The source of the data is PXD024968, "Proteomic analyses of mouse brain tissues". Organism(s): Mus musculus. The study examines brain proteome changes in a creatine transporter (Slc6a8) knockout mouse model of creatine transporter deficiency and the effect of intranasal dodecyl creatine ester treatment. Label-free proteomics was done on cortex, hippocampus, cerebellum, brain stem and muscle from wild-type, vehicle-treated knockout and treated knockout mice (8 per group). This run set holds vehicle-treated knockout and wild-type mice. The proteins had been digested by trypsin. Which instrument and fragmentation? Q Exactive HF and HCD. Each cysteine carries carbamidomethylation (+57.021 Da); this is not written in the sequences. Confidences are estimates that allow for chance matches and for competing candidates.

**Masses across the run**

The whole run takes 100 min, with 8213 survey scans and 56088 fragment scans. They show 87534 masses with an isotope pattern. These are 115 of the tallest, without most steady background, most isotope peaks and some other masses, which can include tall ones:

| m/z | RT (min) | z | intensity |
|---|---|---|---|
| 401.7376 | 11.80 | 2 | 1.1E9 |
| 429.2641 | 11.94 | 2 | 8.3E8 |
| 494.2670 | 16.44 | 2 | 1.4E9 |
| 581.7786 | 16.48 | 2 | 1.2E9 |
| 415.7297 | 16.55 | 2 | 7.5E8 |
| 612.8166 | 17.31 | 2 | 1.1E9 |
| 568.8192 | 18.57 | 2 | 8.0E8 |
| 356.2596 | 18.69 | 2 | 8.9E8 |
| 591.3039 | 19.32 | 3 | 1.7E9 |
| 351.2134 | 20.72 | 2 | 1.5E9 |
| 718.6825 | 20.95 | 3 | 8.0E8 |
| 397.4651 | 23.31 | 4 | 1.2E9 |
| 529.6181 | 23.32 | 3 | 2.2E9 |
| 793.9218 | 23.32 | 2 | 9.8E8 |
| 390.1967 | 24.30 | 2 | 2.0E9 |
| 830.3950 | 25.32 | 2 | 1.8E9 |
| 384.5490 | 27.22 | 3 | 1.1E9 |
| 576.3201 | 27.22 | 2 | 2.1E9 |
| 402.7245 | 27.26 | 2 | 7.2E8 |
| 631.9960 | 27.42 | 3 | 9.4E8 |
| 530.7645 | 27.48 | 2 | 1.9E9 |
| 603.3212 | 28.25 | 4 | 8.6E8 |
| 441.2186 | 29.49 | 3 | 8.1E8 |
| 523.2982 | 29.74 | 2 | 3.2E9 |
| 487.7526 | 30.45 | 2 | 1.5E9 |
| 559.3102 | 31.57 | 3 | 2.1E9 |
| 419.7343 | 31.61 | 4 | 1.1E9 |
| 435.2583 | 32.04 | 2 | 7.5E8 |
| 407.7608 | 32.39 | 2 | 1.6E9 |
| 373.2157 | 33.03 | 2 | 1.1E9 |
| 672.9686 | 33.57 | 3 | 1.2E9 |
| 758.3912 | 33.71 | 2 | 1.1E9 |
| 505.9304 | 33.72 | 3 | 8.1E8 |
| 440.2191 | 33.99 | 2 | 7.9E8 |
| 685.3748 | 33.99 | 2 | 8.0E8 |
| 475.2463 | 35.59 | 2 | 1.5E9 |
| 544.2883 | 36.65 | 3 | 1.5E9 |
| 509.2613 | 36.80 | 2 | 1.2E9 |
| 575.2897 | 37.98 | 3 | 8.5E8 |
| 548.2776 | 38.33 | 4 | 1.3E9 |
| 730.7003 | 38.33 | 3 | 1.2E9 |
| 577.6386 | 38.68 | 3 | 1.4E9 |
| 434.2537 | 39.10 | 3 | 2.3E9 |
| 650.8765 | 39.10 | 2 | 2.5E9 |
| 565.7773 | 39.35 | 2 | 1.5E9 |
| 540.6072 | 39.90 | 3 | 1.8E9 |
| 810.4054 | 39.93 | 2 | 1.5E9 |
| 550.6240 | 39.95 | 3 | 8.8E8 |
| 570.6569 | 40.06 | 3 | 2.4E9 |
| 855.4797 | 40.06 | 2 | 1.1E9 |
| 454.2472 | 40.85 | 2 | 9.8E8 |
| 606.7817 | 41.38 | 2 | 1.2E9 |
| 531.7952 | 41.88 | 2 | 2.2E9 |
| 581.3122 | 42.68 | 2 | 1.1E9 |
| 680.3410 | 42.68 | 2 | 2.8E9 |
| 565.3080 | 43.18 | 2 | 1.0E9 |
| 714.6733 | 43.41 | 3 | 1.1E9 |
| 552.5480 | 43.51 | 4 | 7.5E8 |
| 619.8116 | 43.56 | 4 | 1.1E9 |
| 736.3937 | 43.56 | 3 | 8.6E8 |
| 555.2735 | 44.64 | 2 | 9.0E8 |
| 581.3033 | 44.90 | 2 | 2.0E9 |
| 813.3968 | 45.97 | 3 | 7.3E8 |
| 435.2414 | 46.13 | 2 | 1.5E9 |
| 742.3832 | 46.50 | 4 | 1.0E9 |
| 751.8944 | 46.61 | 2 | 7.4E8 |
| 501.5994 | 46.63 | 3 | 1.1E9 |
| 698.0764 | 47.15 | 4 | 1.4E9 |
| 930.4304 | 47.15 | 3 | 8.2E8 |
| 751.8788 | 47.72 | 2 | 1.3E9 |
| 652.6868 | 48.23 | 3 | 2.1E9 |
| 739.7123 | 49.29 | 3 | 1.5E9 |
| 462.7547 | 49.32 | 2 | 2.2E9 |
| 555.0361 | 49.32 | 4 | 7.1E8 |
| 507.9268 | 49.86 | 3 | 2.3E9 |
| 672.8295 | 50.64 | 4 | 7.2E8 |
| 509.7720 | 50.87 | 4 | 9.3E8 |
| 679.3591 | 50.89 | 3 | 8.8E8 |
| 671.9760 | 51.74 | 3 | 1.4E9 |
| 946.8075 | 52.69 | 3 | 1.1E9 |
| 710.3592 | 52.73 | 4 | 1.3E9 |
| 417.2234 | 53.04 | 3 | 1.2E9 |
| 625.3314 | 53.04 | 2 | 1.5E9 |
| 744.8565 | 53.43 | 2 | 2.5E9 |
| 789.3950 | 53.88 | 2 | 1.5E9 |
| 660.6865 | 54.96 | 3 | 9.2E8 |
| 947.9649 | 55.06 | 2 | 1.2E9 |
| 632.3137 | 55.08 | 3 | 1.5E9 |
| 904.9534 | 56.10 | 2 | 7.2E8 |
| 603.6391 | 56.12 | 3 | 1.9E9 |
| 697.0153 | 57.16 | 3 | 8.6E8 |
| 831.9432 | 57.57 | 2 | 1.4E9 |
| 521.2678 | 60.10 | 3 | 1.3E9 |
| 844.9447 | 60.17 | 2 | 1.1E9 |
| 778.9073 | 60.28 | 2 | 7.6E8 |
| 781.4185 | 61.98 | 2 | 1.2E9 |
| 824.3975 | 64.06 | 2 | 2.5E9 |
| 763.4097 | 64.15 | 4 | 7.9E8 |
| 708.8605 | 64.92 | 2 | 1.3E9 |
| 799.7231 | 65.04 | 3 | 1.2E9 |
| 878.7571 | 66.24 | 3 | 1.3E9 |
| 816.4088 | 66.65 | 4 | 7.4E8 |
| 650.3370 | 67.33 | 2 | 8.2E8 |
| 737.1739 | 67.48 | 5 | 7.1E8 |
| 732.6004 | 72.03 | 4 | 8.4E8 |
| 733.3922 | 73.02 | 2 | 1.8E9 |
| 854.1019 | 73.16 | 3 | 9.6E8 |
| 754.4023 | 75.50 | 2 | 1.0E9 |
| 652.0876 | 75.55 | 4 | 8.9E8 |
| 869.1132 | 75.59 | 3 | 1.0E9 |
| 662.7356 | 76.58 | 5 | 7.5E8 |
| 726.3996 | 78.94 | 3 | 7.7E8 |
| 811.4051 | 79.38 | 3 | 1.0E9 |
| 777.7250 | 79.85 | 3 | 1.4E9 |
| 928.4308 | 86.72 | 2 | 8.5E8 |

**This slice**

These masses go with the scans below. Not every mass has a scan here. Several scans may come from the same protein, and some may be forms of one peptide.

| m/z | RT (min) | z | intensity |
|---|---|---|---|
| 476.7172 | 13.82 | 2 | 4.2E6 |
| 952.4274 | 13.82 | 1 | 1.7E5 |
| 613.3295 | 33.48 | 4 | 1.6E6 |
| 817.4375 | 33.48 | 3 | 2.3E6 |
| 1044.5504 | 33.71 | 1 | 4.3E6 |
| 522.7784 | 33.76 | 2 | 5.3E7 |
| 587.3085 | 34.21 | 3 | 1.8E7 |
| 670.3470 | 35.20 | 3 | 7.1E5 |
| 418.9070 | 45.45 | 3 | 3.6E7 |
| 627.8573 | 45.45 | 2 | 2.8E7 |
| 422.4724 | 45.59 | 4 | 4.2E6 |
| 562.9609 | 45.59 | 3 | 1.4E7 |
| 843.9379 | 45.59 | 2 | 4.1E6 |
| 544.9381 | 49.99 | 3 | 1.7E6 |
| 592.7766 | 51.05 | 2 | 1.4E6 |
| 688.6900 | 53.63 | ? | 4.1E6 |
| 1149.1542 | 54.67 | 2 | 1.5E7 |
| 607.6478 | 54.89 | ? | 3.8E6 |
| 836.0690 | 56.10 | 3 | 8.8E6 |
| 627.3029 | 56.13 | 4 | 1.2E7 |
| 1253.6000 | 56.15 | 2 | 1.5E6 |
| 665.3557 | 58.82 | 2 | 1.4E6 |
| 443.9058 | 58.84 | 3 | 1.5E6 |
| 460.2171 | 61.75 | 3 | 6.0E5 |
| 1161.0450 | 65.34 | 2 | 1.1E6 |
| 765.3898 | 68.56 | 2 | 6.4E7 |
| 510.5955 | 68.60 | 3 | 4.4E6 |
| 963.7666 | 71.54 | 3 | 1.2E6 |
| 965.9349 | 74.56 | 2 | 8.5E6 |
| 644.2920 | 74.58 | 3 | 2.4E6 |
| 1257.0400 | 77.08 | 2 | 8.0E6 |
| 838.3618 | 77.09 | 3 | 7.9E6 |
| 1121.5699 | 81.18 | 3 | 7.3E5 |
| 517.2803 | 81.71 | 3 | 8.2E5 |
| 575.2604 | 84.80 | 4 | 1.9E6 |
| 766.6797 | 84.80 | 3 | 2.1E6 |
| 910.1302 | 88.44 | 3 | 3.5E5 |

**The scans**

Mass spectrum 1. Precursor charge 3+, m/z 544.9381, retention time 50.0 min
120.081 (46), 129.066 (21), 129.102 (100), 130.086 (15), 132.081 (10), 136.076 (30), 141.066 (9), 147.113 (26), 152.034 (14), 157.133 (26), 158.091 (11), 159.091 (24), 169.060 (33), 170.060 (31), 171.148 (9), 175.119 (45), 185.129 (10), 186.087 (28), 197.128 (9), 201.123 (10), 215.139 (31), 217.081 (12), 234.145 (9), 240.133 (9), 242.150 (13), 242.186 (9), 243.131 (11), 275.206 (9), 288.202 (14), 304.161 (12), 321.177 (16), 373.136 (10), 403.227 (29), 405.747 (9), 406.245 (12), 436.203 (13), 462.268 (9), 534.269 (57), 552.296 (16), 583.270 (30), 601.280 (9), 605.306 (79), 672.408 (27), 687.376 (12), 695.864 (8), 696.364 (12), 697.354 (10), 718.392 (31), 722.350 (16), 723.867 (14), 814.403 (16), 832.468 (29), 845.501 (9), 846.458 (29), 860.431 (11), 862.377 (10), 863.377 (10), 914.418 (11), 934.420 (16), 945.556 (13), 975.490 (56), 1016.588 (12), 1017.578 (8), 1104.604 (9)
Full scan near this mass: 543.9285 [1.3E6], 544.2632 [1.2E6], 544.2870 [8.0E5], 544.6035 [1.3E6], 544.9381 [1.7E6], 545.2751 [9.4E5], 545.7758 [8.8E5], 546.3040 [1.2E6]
Candidates: no peptide assigned
A peptide near this m/z would explain some peaks: GQDDLKEQLAMVER (3+, m/z 544.60): 175.119 (y1) | 186.087 (b2) | 304.161 (y2) | 403.227 (y3) | 534.269 (y4) | 605.306 (y5) | 718.392 (y6) | 914.418 (b8) | 975.490 (y8)

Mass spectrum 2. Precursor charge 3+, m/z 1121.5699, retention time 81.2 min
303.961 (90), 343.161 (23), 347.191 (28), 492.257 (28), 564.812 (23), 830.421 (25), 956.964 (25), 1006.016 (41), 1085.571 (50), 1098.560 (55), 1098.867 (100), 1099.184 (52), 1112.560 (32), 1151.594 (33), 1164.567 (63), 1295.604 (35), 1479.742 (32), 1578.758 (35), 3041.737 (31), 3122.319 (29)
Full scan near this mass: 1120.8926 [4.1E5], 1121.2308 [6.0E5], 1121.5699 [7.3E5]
Candidates: no confident match

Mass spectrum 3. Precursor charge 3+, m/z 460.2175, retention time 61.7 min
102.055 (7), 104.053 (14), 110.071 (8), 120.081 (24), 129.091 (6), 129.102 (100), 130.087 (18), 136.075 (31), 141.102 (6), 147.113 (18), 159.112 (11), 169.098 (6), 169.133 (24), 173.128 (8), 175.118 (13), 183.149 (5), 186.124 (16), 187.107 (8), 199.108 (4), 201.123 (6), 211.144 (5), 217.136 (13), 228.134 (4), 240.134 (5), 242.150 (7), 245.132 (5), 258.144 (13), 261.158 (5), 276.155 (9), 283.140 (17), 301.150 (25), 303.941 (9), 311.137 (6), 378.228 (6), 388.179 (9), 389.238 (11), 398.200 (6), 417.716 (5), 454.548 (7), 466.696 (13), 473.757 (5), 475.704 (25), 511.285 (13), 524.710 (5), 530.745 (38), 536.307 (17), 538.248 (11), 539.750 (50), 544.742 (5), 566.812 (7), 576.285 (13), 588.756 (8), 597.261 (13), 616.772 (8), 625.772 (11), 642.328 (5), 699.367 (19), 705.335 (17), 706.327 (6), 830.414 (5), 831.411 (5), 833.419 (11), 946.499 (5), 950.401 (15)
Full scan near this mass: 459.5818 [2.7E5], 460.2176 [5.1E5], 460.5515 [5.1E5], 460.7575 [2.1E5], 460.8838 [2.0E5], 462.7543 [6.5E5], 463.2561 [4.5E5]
Candidates: unknown

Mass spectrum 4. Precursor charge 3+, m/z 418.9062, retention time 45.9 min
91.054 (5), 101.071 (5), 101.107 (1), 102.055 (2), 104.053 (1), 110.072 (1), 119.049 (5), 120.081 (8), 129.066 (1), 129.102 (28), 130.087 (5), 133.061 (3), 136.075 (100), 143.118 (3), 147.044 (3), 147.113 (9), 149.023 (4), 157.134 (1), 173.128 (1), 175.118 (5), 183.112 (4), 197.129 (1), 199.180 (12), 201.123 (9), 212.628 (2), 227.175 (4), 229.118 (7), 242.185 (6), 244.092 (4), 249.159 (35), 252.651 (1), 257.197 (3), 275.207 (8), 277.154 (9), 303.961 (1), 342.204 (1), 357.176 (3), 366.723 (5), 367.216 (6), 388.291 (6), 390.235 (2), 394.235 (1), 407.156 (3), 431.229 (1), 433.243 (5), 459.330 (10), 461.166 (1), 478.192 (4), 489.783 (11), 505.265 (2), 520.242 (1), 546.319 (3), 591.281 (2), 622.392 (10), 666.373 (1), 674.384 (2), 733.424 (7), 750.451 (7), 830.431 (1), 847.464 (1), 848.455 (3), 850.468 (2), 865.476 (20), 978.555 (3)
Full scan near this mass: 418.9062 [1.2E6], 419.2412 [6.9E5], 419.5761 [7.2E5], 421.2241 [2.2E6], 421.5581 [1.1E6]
Candidates:
1. YLLDQYALKK	99%
Fragment ions: 147.113 (y1) | 275.207 (y2) | 388.291 (y3) | 459.330 (y4) | 622.392 (y5) | 750.451 (y6) | 865.476 (y7) | 433.243 (y7++) | 978.555 (y8) | 489.783 (y8++) | 546.319 (y9++) | 277.154 (b2) | 390.235 (b3) | 505.265 (b4) | 129.102 (y1-H2O) | 130.087 (y1-NH3) | 257.197 (y2-H2O) | 733.424 (y6-NH3) | 367.216 (y6-NH3++) | 847.464 (y7-H2O) | 848.455 (y7-NH3) | 249.159 (a2) | 199.180 (LL-CO internal) | 201.123 (LD-CO internal) | 227.175 (LL internal) | 229.118 (LD internal) | 242.185 (LK internal) | 244.092 (DQ internal) | 342.204 (LLD internal) | 357.176 (LDQ internal) | 407.156 (DQY internal) | 478.192 (DQYA internal) | 520.242 (LDQY internal) | 101.071 (imm. Q) | 101.107 (imm. K) | 136.075 (imm. Y)

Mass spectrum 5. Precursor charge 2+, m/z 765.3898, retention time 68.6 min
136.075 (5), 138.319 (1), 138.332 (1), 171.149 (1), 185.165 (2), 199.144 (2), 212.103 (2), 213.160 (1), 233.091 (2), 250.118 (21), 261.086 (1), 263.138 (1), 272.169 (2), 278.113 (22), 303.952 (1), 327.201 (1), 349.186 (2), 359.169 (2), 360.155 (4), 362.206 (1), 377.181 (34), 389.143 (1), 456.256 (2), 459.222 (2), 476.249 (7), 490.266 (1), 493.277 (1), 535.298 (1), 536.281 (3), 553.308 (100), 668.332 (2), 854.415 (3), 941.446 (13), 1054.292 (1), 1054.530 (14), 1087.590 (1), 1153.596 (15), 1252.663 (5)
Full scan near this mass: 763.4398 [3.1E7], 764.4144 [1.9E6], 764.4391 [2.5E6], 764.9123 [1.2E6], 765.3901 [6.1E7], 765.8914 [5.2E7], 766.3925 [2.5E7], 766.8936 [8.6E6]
Candidates:
1. NYVVLSWDPPSPR	99%
Fragment ions: 272.169 (y2) | 456.256 (y4) | 553.308 (y5) | 668.332 (y6) | 854.415 (y7) | 941.446 (y8) | 1054.530 (y9) | 1153.596 (y10) | 1252.663 (y11) | 278.113 (b2) | 377.181 (b3) | 476.249 (b4) | 535.298 (y5-H2O) | 536.281 (y5-NH3) | 261.086 (b2-NH3) | 359.169 (b3-H2O) | 360.155 (b3-NH3) | 459.222 (b4-NH3) | 250.118 (a2) | 349.186 (a3) | 171.149 (VV-CO internal) | 185.165 (VL-CO internal) | 199.144 (VV internal) | 213.160 (VL internal) | 263.138 (YV internal) | 362.206 (YVV internal) | 389.143 (SWD internal) | 136.075 (imm. Y)

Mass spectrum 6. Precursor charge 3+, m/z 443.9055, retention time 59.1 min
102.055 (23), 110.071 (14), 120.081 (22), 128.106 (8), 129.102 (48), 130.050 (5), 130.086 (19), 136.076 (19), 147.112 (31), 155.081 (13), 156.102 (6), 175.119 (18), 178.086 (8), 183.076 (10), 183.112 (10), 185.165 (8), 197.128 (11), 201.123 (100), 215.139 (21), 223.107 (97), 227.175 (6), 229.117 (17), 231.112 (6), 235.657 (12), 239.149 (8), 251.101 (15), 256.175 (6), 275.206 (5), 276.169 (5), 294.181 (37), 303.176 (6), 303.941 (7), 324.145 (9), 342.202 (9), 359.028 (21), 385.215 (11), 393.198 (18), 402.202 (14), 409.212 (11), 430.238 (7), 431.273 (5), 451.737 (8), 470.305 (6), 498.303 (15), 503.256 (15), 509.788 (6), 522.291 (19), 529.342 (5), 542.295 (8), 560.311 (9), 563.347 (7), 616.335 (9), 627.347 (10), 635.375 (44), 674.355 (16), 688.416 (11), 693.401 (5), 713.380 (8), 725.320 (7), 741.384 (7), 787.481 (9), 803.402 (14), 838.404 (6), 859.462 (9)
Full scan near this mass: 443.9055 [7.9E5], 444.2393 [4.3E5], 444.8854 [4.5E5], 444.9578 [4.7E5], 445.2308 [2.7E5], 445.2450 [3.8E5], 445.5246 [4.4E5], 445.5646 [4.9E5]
Candidates:
1. DIELSEHFLVK	90%
Fragment ions: 147.112 (y1) | 859.462 (y7) | 430.238 (y7++) | 229.117 (b2) | 129.102 (y1-H2O) | 130.086 (y1-NH3) | 542.295 (y9-H2O++) | 201.123 (a2) | 102.055 (imm. E) | 110.071 (imm. H) | 120.081 (imm. F)

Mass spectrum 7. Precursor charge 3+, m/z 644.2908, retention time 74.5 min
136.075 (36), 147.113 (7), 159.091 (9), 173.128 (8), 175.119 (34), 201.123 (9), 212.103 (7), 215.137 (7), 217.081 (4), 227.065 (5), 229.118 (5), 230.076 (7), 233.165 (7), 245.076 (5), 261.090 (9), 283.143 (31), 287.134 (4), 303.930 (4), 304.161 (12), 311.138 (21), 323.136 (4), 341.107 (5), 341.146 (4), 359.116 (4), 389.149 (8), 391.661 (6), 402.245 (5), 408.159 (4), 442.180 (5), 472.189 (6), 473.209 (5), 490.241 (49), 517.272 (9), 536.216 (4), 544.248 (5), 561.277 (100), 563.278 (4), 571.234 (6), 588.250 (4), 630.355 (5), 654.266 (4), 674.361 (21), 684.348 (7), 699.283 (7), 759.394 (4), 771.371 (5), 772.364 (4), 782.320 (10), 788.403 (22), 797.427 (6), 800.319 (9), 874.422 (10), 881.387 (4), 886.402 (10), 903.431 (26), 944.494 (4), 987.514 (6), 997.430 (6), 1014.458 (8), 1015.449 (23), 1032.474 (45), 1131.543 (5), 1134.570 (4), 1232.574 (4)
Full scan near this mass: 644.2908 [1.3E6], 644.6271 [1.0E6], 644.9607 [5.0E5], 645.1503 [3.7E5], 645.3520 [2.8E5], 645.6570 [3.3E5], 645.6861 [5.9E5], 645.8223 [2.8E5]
Candidates:
1. YFMEQTVEDNLAWER	99%
Fragment ions: 175.119 (y1) | 304.161 (y2) | 490.241 (y3) | 561.277 (y4) | 674.361 (y5) | 788.403 (y6) | 903.431 (y7) | 1032.474 (y8) | 1131.543 (y9) | 311.138 (b2) | 442.180 (b3) | 699.283 (b5) | 287.134 (y2-NH3) | 473.209 (y3-NH3) | 544.248 (y4-NH3) | 771.371 (y6-NH3) | 886.402 (y7-NH3) | 1014.458 (y8-H2O) | 1015.449 (y8-NH3) | 782.320 (b6-H2O) | 881.387 (b7-H2O) | 283.143 (a2) | 173.128 (TV-CO internal) | 201.123 (TV internal) | 217.081 (ED-CO internal) | 227.065 (ED-H2O internal) | 229.118 (VE internal) | 230.076 (DN internal) | 245.076 (ED internal) | 261.090 (ME internal) | 341.107 (EDN-H2O internal) | 359.116 (EDN internal) | 389.149 (MEQ internal) | 408.159 (FME internal) | 536.216 (FMEQ internal) | 136.075 (imm. Y) | 159.091 (imm. W)

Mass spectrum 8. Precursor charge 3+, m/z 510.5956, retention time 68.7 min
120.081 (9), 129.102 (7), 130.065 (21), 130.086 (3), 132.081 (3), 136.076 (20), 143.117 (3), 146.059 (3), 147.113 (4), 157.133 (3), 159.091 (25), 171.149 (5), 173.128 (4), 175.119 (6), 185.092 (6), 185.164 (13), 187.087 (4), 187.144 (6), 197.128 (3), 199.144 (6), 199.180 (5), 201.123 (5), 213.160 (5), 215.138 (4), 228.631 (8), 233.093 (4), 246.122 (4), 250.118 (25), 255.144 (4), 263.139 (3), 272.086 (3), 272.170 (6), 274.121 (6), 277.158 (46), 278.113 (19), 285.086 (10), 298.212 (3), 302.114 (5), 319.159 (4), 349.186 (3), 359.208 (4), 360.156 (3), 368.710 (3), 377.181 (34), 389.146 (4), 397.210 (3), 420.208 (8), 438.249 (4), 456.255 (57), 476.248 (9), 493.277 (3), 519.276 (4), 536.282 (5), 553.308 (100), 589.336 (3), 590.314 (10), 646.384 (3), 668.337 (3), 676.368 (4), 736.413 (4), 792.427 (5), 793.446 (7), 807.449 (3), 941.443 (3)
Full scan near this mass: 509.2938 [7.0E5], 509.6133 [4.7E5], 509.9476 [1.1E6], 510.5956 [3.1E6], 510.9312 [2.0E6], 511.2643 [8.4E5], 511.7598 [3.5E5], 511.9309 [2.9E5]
Same neutral mass as scan 5, at another charge and at about the same time. The peaks in common include scan 5's b2, b3, b4, y2, y4, y5, y6 and y8.
Candidates:
1. NYVVLSWDPPSPR	99%
Fragment ions: 175.119 (y1) | 272.170 (y2) | 359.208 (y3) | 456.255 (y4) | 228.631 (y4++) | 553.308 (y5) | 277.158 (y5++) | 668.337 (y6) | 941.443 (y8) | 278.113 (b2) | 377.181 (b3) | 476.248 (b4) | 589.336 (b5) | 676.368 (b6) | 255.144 (y2-NH3) | 438.249 (y4-H2O) | 536.282 (y5-NH3) | 360.156 (b3-NH3) | 250.118 (a2) | 349.186 (a3) | 171.149 (VV-CO internal) | 173.128 (LS-CO internal) | 185.092 (PS internal) | 199.144 (VV internal) | 201.123 (LS internal) | 263.139 (YV internal) | 302.114 (WD internal) | 389.146 (SWD internal) | 136.076 (imm. Y) | 159.091 (imm. W)
Probable co-eluting peptide: VIQYFATIAVTGDK (3+, m/z 509.28): 147.113 (y1) | 213.160 (b2) | 319.159 (y3) | 420.208 (y4) | 519.276 (y5) | 590.314 (y6)

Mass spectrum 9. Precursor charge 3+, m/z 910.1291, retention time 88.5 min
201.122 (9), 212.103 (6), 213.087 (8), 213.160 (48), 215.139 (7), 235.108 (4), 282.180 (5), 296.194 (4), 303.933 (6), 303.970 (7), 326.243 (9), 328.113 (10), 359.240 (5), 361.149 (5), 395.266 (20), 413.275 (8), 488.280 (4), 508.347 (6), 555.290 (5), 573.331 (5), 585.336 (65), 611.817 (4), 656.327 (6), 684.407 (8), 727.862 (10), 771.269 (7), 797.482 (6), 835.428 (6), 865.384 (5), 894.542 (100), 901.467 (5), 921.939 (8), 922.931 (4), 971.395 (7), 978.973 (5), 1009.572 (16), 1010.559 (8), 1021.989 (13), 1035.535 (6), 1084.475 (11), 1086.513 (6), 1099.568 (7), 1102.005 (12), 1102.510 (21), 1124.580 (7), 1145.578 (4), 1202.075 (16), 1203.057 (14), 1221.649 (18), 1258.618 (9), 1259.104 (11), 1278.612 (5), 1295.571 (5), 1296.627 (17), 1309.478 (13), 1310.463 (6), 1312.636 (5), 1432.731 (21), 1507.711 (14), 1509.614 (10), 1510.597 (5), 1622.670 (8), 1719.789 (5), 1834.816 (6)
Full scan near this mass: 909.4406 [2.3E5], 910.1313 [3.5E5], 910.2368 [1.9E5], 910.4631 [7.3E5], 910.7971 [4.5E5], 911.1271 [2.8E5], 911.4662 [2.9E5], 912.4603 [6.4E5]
Candidates:
1. VLLSICSLLCDPNPDDPLVPEIAR + a sodium ion in place of a proton (+21.982 Da) (site open)	90%
Fragment ions: 359.240 (y3) | 488.280 (y4) | 585.336 (y5) | 684.407 (y6) | 797.482 (y7) | 894.542 (y8) | 1009.572 (y9) | 1124.580 (y10) | 1221.649 (y11) | 1432.731 (y13) | 865.384 (y15++) | 921.939 (y16++) | 1021.989 (y18++) | 1102.005 (y19++) | 1202.075 (y21++) | 1258.618 (y22++) | 213.160 (b2) | 326.243 (b3) | 413.275 (b4) | 1296.627 (b11) | 1507.711 (b13) | 1719.789 (b15) | 1834.816 (b16) | 395.266 (b4-H2O) | 508.347 (b5-H2O) | 1278.612 (b11-H2O) | 201.122 (LS internal) | 212.103 (PN internal) | 213.087 (PD internal) | 328.113 (PDD internal) | 1102.510 (y19++ M+1)

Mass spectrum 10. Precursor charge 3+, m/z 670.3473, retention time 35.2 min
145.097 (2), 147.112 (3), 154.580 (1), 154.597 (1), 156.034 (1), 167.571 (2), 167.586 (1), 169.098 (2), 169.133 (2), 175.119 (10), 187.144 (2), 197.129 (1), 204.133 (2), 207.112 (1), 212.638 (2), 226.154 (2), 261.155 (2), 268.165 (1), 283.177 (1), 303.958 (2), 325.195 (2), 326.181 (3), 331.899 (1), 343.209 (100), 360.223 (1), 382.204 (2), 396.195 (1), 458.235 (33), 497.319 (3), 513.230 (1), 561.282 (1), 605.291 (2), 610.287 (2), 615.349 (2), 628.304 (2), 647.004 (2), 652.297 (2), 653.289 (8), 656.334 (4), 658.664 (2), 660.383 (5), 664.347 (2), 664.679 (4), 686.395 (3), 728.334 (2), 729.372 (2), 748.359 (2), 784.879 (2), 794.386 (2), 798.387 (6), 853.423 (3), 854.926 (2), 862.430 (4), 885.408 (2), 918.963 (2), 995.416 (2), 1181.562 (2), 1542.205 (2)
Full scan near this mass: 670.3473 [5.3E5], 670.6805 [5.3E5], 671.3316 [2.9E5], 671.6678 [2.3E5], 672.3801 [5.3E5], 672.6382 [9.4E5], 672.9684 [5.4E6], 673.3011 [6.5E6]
Candidates:
1. ATLKDDRGQDVSVLEVGGK with a sodium ion in place of a proton (+21.982 Da); the site is not settled	40%
2. none of these	60%
Fragment ions: 147.112 (y1) | 204.133 (y2) | 261.155 (y3) | 360.223 (y4) | 798.387 (y15++) | 862.430 (y16++) | 918.963 (y17++) | 853.423 (y16-H2O++) | 268.165 (b3-H2O) | 145.097 (a2) | 664.347 (p-H2O+++) | 664.679 (p-H2O+++ M+1)

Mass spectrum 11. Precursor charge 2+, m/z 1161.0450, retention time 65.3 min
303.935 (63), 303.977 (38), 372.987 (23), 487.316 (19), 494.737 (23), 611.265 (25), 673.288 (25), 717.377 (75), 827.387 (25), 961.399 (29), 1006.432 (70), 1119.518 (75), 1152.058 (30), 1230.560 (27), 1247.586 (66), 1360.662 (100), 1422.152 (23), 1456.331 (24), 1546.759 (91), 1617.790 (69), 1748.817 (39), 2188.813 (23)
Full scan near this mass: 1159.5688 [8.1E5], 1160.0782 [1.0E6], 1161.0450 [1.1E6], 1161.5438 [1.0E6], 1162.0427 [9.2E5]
Candidates:
1. IGGSEEMAWLQICEPTEKDK	90%
Fragment ions: 717.377 (y6) | 1006.432 (y8) | 1119.518 (y9) | 1247.586 (y10) | 1360.662 (y11) | 1546.759 (y12) | 1617.790 (y13) | 1748.817 (y14) | 961.399 (b9) | 1230.560 (y10-NH3) | 1152.058 (p-H2O++)

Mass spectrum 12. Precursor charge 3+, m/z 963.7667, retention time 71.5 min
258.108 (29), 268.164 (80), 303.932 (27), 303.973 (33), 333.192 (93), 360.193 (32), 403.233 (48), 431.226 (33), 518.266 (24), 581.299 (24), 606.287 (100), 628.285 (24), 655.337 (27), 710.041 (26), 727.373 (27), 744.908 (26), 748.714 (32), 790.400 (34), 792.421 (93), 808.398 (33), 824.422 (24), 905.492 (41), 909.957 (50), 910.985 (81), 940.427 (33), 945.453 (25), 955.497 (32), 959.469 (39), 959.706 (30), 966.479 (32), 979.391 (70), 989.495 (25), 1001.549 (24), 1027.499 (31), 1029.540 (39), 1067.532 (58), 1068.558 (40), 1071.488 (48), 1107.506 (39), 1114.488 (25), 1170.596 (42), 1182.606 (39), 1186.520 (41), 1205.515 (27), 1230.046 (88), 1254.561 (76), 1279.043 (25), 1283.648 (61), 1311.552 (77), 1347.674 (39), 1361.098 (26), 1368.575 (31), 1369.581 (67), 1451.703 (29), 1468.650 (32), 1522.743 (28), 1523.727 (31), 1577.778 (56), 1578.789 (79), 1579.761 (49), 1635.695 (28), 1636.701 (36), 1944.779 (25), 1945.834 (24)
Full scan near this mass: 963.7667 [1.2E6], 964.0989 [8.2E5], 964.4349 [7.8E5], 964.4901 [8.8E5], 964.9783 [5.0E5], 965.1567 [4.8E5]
Candidates: none found

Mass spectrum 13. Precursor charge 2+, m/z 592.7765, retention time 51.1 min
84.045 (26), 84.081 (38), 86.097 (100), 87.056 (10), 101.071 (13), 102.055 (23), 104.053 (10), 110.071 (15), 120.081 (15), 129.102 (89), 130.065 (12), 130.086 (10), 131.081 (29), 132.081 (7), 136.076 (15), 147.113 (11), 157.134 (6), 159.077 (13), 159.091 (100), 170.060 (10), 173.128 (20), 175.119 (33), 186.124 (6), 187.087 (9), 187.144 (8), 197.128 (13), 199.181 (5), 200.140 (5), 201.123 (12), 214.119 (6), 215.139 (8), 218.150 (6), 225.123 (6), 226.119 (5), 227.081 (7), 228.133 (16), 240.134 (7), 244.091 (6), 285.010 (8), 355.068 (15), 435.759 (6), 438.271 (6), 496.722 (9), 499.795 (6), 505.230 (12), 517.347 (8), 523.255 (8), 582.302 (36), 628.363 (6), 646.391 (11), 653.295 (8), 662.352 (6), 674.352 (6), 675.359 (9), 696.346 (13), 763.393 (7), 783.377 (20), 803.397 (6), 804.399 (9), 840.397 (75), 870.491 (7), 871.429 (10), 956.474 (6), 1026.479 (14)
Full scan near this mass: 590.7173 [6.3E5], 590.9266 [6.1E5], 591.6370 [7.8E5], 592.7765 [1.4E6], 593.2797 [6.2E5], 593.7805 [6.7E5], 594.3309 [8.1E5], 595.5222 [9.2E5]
Candidates:
1. SAWGSNPYFR	99%
Fragment ions: 175.119 (y1) | 582.302 (y4) | 696.346 (y5) | 783.377 (y6) | 840.397 (y7) | 1026.479 (y8) | 159.077 (b2) | 505.230 (y8-NH3++) | 131.081 (a2) | 87.056 (imm. N) | 120.081 (imm. F) | 136.076 (imm. Y) | 159.091 (imm. W)

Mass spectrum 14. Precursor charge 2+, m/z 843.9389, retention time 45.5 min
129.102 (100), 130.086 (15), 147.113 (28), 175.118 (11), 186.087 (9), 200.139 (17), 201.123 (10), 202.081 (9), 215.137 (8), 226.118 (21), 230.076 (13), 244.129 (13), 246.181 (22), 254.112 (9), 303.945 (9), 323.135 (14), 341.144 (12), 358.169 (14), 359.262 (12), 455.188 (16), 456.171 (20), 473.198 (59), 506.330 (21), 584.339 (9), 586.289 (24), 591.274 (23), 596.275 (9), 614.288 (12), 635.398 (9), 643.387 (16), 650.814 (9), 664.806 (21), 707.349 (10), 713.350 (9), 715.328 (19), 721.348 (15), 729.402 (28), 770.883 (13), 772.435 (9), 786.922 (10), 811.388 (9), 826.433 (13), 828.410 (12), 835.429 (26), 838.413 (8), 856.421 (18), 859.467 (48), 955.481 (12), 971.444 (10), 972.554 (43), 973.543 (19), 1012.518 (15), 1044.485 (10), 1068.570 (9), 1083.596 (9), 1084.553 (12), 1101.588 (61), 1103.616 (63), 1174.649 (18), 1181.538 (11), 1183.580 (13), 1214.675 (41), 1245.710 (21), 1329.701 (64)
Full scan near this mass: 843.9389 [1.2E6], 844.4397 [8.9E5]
Against scan 6, this peptide measures about 357.17 Da heavier. Recurring here: scan 6's y1 and y7. Shifted by that mass: that scan's b2 to 586.289 (b5 here).
Candidates:
1. NDKDIELSEHFLVK	99%
Fragment ions: 147.113 (y1) | 246.181 (y2) | 359.262 (y3) | 506.330 (y4) | 643.387 (y5) | 772.435 (y6) | 859.467 (y7) | 972.554 (y8) | 1101.588 (y9) | 1214.675 (y10) | 1329.701 (y11) | 729.402 (y12++) | 786.922 (y13++) | 230.076 (b2) | 358.169 (b3) | 473.198 (b4) | 586.289 (b5) | 715.328 (b6) | 828.410 (b7) | 1044.485 (b9) | 1181.538 (b10) | 591.274 (b10++) | 664.806 (b11++) | 721.348 (b12++) | 770.883 (b13++) | 129.102 (y1-H2O) | 130.086 (y1-NH3) | 1083.596 (y9-H2O) | 1084.553 (y9-NH3) | 341.144 (b3-NH3) | 455.188 (b4-H2O) | 456.171 (b4-NH3) | 811.388 (b7-NH3) | 202.081 (a2) | 835.429 (p-NH3++) | 201.123 (LS internal) | 244.129 (DK internal)
Probable co-eluting peptide: AKEIAAPELEPLHLR (2+, m/z 843.98): 175.118 (y1) | 200.139 (b2) | 584.339 (b6) | 635.398 (y5) | 1103.616 (y9) | 1174.649 (y10)

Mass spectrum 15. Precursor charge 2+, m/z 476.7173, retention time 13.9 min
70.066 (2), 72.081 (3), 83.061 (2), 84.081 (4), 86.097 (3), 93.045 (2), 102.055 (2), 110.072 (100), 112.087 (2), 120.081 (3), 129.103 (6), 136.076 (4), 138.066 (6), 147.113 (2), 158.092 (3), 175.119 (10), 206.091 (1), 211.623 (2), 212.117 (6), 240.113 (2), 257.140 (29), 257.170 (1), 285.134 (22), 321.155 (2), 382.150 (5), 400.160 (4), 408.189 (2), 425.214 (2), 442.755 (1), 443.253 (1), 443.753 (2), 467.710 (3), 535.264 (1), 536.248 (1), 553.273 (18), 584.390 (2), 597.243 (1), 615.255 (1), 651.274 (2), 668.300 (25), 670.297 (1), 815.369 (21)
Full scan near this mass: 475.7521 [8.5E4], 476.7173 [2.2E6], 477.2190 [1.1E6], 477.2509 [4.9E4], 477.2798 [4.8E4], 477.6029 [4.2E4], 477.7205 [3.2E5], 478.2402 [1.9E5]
Candidates:
1. HFDQSYR	99%
Fragment ions: 175.119 (y1) | 425.214 (y3) | 553.273 (y4) | 668.300 (y5) | 815.369 (y6) | 408.189 (y6++) | 285.134 (b2) | 400.160 (b3) | 615.255 (b5) | 158.092 (y1-NH3) | 321.155 (y2-NH3) | 535.264 (y4-H2O) | 536.248 (y4-NH3) | 651.274 (y5-NH3) | 382.150 (b3-H2O) | 597.243 (b5-H2O) | 257.140 (a2) | 467.710 (p-H2O++) | 110.072 (imm. H) | 112.087 (imm. R-NH3) | 120.081 (imm. F) | 136.076 (imm. Y)

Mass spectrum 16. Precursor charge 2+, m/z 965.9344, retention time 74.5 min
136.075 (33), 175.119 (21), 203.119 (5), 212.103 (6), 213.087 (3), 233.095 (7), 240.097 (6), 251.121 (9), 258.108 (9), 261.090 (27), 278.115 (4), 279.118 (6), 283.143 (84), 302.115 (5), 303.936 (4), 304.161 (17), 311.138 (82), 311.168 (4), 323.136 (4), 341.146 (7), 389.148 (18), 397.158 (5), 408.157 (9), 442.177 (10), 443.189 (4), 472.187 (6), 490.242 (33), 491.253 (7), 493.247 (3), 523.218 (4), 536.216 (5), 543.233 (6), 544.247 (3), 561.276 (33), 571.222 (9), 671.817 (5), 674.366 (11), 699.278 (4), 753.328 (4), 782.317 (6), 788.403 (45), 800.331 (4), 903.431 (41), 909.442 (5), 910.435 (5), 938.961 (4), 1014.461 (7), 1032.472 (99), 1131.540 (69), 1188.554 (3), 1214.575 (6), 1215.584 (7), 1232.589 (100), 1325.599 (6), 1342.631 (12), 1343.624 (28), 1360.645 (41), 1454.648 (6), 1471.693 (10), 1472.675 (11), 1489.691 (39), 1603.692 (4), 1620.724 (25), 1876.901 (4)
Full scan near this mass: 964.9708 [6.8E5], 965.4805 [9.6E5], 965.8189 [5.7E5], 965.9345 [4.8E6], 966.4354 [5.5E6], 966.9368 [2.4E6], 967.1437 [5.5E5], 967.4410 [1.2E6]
Same neutral mass as scan 7, in a different charge state and at about the same time. Shared peaks include scan 7's y2, y3, y4, y5, y6, y7, y8 and y9.
Candidates:
1. YFMEQTVEDNLAWER	99%
Fragment ions: 175.119 (y1) | 304.161 (y2) | 490.242 (y3) | 561.276 (y4) | 674.366 (y5) | 788.403 (y6) | 903.431 (y7) | 1032.472 (y8) | 1131.540 (y9) | 1232.589 (y10) | 1360.645 (y11) | 1489.691 (y12) | 1620.724 (y13) | 311.138 (b2) | 442.177 (b3) | 571.222 (b4) | 699.278 (b5) | 800.331 (b6) | 544.247 (y4-NH3) | 1014.461 (y8-H2O) | 1214.575 (y10-H2O) | 1342.631 (y11-H2O) | 1343.624 (y11-NH3) | 671.817 (y11-H2O++) | 1472.675 (y12-NH3) | 1603.692 (y13-NH3) | 782.317 (b6-H2O) | 283.143 (a2) | 233.095 (ME-CO internal) | 240.097 (EQ-H2O internal) | 251.121 (FM-CO internal) | 258.108 (EQ internal) | 261.090 (ME internal) | 279.118 (FM internal) | 389.148 (MEQ internal) | 408.157 (FME internal) | 536.216 (FMEQ internal) | 136.075 (imm. Y) | 1215.584 (y10-H2O M+1)

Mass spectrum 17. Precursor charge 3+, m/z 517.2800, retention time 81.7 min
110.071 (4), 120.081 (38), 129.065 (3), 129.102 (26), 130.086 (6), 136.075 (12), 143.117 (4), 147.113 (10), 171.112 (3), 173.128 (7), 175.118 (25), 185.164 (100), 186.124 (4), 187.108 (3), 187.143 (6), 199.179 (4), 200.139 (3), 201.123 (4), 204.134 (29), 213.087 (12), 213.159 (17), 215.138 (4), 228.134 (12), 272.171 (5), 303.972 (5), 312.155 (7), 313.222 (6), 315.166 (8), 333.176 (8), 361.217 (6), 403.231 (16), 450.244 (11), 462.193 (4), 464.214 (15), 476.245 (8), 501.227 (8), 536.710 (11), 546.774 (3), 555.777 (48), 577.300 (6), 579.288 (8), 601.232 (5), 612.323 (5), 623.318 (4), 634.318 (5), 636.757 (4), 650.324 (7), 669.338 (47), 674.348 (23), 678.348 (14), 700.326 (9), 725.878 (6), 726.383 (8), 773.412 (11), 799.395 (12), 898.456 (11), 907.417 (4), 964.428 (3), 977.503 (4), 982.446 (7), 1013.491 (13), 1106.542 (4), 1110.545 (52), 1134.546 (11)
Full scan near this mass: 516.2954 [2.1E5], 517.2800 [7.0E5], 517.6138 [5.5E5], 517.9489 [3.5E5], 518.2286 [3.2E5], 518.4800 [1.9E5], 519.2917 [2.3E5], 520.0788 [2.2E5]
Candidates: unassigned

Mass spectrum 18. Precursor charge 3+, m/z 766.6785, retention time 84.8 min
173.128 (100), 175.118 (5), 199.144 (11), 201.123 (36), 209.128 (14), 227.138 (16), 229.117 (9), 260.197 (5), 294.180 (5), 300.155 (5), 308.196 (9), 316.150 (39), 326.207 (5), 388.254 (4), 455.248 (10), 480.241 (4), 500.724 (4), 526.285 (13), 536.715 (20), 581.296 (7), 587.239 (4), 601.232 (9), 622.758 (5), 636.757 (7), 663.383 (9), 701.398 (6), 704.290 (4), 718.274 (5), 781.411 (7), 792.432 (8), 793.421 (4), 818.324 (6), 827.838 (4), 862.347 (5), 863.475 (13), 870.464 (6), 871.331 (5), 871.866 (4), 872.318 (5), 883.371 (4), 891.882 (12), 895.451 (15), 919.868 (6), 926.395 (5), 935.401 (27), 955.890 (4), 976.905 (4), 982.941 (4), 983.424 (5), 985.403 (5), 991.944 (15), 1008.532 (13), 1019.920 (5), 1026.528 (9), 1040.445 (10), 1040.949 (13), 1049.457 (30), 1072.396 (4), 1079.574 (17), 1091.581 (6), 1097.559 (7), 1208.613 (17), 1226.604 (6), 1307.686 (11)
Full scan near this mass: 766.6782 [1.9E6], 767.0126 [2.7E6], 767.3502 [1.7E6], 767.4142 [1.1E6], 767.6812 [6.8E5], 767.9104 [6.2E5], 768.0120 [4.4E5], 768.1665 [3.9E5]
Candidates:
1. SLDLSGQAFDEAYAEFQQLK and a calcium ion in place of two protons (+37.947 Da), position not fixed by the fragments	90%
Fragment ions: 260.197 (y2) | 388.254 (y3) | 663.383 (y5) | 792.432 (y6) | 863.475 (y7) | 1026.528 (y8) | 1097.559 (y9) | 891.882 (y15++) | 935.401 (y16++) | 991.944 (y17++) | 1049.457 (y18++) | 201.123 (b2) | 316.150 (b3) | 883.371 (y15-NH3++) | 926.395 (y16-H2O++) | 982.941 (y17-H2O++) | 983.424 (y17-NH3++) | 1040.445 (y18-H2O++) | 1040.949 (y18-NH3++) | 173.128 (a2) | 229.117 (LD internal)

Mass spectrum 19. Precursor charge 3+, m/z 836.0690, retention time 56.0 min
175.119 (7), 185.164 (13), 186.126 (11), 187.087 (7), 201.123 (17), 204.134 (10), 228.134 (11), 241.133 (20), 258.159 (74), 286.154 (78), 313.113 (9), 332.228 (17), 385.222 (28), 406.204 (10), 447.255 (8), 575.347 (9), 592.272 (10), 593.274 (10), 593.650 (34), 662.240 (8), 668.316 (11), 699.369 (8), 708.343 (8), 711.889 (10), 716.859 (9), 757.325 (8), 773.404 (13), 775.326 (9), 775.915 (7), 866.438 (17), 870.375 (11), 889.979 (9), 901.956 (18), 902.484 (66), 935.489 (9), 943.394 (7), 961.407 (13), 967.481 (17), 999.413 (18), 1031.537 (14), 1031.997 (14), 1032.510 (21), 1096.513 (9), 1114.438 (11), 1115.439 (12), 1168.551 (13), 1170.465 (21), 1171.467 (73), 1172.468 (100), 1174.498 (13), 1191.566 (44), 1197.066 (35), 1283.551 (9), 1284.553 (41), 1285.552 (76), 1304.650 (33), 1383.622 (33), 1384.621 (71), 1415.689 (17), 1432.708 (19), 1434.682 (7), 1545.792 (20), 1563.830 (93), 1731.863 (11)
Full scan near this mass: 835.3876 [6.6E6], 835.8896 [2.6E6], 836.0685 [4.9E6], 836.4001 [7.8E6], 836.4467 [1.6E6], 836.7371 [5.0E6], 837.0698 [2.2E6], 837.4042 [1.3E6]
Relative to scan 11, the neutral mass is about 185.11 Da heavier. The peaks in common include scan 11's b9. Moved by the same mass: that scan's y6 to 902.484 (y8 here), y8 to 1191.566 (y10 here), y9 to 1304.650 (y11 here), y10 to 1432.708 (y12 here), y11 to 1545.792 (y13 here).
Candidates:
1. IGGSEEMAWLQICEPTEKDKGK	99%
Fragment ions: 204.134 (y2) | 332.228 (y3) | 447.255 (y4) | 575.347 (y5) | 902.484 (y8) | 1031.537 (y9) | 1191.566 (y10) | 1304.650 (y11) | 1432.708 (y12) | 716.859 (y12++) | 1545.792 (y13) | 773.404 (y13++) | 1731.863 (y14) | 866.438 (y14++) | 901.956 (y15++) | 967.481 (y16++) | 1031.997 (y17++) | 1096.513 (y18++) | 1168.551 (y20++) | 1197.066 (y21++) | 228.134 (b3) | 775.326 (b8) | 961.407 (b9) | 1415.689 (y12-NH3) | 708.343 (y12-NH3++) | 757.325 (b8-H2O) | 943.394 (b9-H2O) | 699.369 (PTEKDK internal)

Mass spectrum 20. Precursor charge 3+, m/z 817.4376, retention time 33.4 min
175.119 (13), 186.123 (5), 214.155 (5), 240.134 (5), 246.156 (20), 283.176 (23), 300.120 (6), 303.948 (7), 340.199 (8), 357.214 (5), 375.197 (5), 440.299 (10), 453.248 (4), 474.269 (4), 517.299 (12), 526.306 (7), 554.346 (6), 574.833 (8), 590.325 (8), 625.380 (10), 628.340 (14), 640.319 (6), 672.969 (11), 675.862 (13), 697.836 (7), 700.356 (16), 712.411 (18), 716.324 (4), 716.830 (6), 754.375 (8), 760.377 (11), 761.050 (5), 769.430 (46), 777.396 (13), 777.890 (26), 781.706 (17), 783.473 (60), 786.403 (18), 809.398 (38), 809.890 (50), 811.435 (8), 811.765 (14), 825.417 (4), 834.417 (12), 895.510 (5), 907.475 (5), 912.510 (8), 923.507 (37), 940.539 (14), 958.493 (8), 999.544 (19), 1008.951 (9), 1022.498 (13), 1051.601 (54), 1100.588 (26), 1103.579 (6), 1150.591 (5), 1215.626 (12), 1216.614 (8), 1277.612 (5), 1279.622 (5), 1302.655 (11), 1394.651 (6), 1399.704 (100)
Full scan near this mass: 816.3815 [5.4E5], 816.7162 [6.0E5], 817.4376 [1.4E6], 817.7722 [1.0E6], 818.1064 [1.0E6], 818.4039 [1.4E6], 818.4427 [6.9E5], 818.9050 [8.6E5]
Candidates:
1. IRAVNASGPGKPSDTSEPVLVEAR	99%
Fragment ions: 175.119 (y1) | 246.156 (y2) | 375.197 (y3) | 474.269 (y4) | 783.473 (y7) | 912.510 (y8) | 999.544 (y9) | 1100.588 (y10) | 1215.626 (y11) | 1302.655 (y12) | 1399.704 (y13) | 700.356 (y13++) | 440.299 (b4) | 554.346 (b5) | 625.380 (b6) | 712.411 (b7) | 769.430 (b8) | 923.507 (b10) | 1051.601 (b11) | 526.306 (b11++) | 574.833 (b12++) | 675.862 (b14++) | 834.417 (b17++) | 453.248 (b10-H2O++) | 517.299 (b11-H2O++) | 825.417 (b17-H2O++) | 895.510 (a10) | 811.435 (p-H2O+++) | 811.765 (p-NH3+++) | 186.123 (GK internal) | 283.176 (PGK internal) | 300.120 (PSD internal) | 340.199 (GPGK internal)

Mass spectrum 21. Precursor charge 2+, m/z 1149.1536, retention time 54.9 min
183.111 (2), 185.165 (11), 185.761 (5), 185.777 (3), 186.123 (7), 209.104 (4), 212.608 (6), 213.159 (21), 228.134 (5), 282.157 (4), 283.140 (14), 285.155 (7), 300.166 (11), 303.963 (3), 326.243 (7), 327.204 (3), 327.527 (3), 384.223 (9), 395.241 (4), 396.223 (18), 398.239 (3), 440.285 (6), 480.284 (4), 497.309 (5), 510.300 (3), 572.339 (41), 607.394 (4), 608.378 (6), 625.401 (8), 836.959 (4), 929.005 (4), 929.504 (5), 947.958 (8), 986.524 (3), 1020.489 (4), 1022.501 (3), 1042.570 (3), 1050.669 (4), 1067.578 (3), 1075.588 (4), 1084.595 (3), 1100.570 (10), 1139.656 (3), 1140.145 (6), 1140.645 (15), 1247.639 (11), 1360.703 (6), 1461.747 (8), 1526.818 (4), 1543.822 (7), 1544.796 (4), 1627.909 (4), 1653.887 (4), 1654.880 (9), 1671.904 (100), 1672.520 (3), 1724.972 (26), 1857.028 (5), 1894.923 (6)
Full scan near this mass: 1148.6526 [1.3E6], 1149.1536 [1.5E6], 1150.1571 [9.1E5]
Candidates: unassigned
A peptide near this m/z would explain some peaks: LVINGKPITIFQERDPTNIK (2+, m/z 1148.65): 213.159 (b2) | 326.243 (b3) | 440.285 (b4) | 497.309 (b5) | 572.339 (y5) | 625.401 (b6) | 1100.570 (y9) | 1247.639 (y10) | 1671.904 (y14) | 1724.972 (b15) | 1857.028 (y16)

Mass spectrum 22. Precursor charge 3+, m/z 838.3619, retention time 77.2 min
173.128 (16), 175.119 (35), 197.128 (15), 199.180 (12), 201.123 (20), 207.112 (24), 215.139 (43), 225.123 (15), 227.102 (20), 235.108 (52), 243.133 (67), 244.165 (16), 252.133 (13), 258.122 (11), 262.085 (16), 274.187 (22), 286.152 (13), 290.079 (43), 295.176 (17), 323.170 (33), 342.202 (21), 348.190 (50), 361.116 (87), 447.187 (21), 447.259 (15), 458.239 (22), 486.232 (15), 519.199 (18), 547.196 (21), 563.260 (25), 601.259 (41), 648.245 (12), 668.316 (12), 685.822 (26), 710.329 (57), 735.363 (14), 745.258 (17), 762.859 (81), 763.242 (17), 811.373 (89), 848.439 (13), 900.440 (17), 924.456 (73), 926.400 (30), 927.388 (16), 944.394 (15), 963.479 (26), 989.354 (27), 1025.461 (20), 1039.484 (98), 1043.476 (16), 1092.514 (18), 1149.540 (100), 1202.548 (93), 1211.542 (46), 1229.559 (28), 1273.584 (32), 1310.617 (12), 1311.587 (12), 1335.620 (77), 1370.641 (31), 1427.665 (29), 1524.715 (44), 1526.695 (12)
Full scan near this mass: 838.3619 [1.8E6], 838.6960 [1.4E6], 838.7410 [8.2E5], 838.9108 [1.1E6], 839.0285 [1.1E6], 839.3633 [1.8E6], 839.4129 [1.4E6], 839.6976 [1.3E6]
Candidates:
1. CEAWTDPEPGPAYDLTFCEVR	99%
Fragment ions: 175.119 (y1) | 274.187 (y2) | 563.260 (y4) | 710.329 (y5) | 811.373 (y6) | 924.456 (y7) | 1039.484 (y8) | 1202.548 (y9) | 1273.584 (y10) | 1370.641 (y11) | 685.822 (y11++) | 1427.665 (y12) | 1524.715 (y13) | 762.859 (y13++) | 290.079 (b2) | 361.116 (b3) | 547.196 (b4) | 648.245 (b5) | 989.354 (b8) | 745.258 (b6-H2O) | 262.085 (a2) | 519.199 (a4) | 197.128 (LT-H2O internal) | 207.112 (AY-CO internal) | 215.139 (LT internal) | 227.102 (PE internal) | 235.108 (AY internal) | 252.133 (PGP internal) | 258.122 (AW internal) | 323.170 (PGPA internal) | 447.187 (PAYD internal) | 486.232 (PGPAY internal) | 601.259 (PGPAYD internal)

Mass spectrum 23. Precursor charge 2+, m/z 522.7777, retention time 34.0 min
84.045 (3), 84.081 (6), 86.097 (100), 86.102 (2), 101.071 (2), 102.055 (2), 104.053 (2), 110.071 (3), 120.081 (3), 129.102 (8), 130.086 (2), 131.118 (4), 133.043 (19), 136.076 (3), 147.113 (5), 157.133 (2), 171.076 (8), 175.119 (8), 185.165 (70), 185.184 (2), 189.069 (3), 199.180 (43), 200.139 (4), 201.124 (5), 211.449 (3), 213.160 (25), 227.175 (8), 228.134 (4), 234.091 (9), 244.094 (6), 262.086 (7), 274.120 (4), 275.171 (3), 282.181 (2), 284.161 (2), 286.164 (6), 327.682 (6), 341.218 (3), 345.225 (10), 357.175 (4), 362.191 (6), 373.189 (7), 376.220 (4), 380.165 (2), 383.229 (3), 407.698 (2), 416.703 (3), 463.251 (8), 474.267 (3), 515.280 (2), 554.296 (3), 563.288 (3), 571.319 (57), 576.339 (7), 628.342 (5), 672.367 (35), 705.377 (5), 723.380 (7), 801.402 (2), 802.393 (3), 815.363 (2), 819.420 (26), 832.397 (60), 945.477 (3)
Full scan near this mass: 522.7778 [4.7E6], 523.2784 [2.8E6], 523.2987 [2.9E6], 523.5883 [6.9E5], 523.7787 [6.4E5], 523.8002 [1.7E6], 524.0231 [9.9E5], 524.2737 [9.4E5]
Candidates:
1. VLCTPEGIR	99%
Fragment ions: 175.119 (y1) | 345.225 (y3) | 474.267 (y4) | 571.319 (y5) | 286.164 (y5++) | 672.367 (y6) | 832.397 (y7) | 416.703 (y7++) | 945.477 (y8) | 213.160 (b2) | 373.189 (b3) | 554.296 (y5-NH3) | 327.682 (y6-H2O++) | 815.363 (y7-NH3) | 407.698 (y7-H2O++) | 185.165 (a2) | 234.091 (CT-CO internal) | 262.086 (CT internal) | 274.120 (LC internal) | 84.045 (imm. E-H2O) | 86.097 (imm. L/I) | 102.055 (imm. E) | 133.043 (imm. C(cam))
Probable co-eluting peptide: LINELSTQK (2+, m/z 523.30): 147.113 (y1) | 227.175 (b2) | 275.171 (y2) | 341.218 (b3) | 376.220 (y3) | 463.251 (y4) | 576.339 (y5) | 705.377 (y6) | 819.420 (y7)

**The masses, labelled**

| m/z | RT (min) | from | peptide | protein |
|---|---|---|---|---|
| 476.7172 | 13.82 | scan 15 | HFDQSYR | Myom2 |
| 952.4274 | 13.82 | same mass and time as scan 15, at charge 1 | HFDQSYR | Myom2 |
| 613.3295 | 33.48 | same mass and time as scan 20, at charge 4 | IRAVNASGPGKPSDTSEPVLVEAR | Myom2 |
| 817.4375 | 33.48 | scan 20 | IRAVNASGPGKPSDTSEPVLVEAR | Myom2 |
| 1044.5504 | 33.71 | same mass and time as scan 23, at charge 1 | VLCTPEGIR | Myom2 |
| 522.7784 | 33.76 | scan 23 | VLCTPEGIR | Myom2 |
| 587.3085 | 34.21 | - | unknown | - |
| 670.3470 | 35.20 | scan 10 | ATLKDDRGQDVSVLEVGGK and a sodium ion in place of a proton (+21.982 Da), position not fixed by the fragments (only a guess) | Myom2, if the peptide is right |
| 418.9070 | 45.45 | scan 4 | YLLDQYALKK | Myom2 |
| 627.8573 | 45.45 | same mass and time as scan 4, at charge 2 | YLLDQYALKK | Myom2 |
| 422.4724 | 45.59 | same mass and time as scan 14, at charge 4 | NDKDIELSEHFLVK | Myom2 |
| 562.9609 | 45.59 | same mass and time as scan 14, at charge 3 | NDKDIELSEHFLVK | Myom2 |
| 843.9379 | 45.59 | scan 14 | NDKDIELSEHFLVK | Myom2 |
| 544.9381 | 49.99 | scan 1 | unknown | - |
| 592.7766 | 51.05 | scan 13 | SAWGSNPYFR | Smox |
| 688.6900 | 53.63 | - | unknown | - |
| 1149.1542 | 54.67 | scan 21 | unknown | - |
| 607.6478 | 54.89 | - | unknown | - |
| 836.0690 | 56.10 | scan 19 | IGGSEEMAWLQICEPTEKDKGK | Myom2 |
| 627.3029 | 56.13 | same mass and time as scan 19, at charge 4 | IGGSEEMAWLQICEPTEKDKGK | Myom2 |
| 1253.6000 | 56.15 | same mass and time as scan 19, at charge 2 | IGGSEEMAWLQICEPTEKDKGK | Myom2 |
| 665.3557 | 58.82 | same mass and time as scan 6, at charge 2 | DIELSEHFLVK | Myom2 |
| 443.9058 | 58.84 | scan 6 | DIELSEHFLVK | Myom2 |
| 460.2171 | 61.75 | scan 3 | unknown | - |
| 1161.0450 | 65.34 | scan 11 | IGGSEEMAWLQICEPTEKDK | Myom2 |
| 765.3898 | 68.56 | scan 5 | NYVVLSWDPPSPR | Myom2 |
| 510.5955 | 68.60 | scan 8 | NYVVLSWDPPSPR | Myom2 |
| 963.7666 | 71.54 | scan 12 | unknown | - |
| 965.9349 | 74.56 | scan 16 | YFMEQTVEDNLAWER | Myom2 |
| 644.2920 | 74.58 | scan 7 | YFMEQTVEDNLAWER | Myom2 |
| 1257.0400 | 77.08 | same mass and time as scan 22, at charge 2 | CEAWTDPEPGPAYDLTFCEVR | Myom2 |
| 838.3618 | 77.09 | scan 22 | CEAWTDPEPGPAYDLTFCEVR | Myom2 |
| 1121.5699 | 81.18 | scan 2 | unknown | - |
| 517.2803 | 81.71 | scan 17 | unknown | - |
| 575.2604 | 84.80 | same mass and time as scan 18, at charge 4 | SLDLSGQAFDEAYAEFQQLK, carrying a calcium ion in place of two protons (+37.947 Da) at an undetermined site | Myom2 |
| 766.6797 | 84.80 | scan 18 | SLDLSGQAFDEAYAEFQQLK and a calcium ion in place of two protons (+37.947 Da), position not fixed by the fragments | Myom2 |
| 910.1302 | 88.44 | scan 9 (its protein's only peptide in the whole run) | VLLSICSLLCDPNPDDPLVPEIAR, carrying a sodium ion in place of a proton (+21.982 Da) at an undetermined site | Ube2d2 (or a close relative) (rests on one peptide) |

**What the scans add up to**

- Scans 4, 5, 6, 7, 8, 11, 14, 15, 16, 18, 19, 20, 22 and 23: 12 peptides of Myomesin 2 (Myom2, Q14BI5). These scans cover residues 15-21, 27-36, 129-143, 525-537, 805-825, 887-910, 1240-1248, 1279-1300, 1315-1334 and 1381-1394 of its 1463 residues. Scan 10 may belong here too.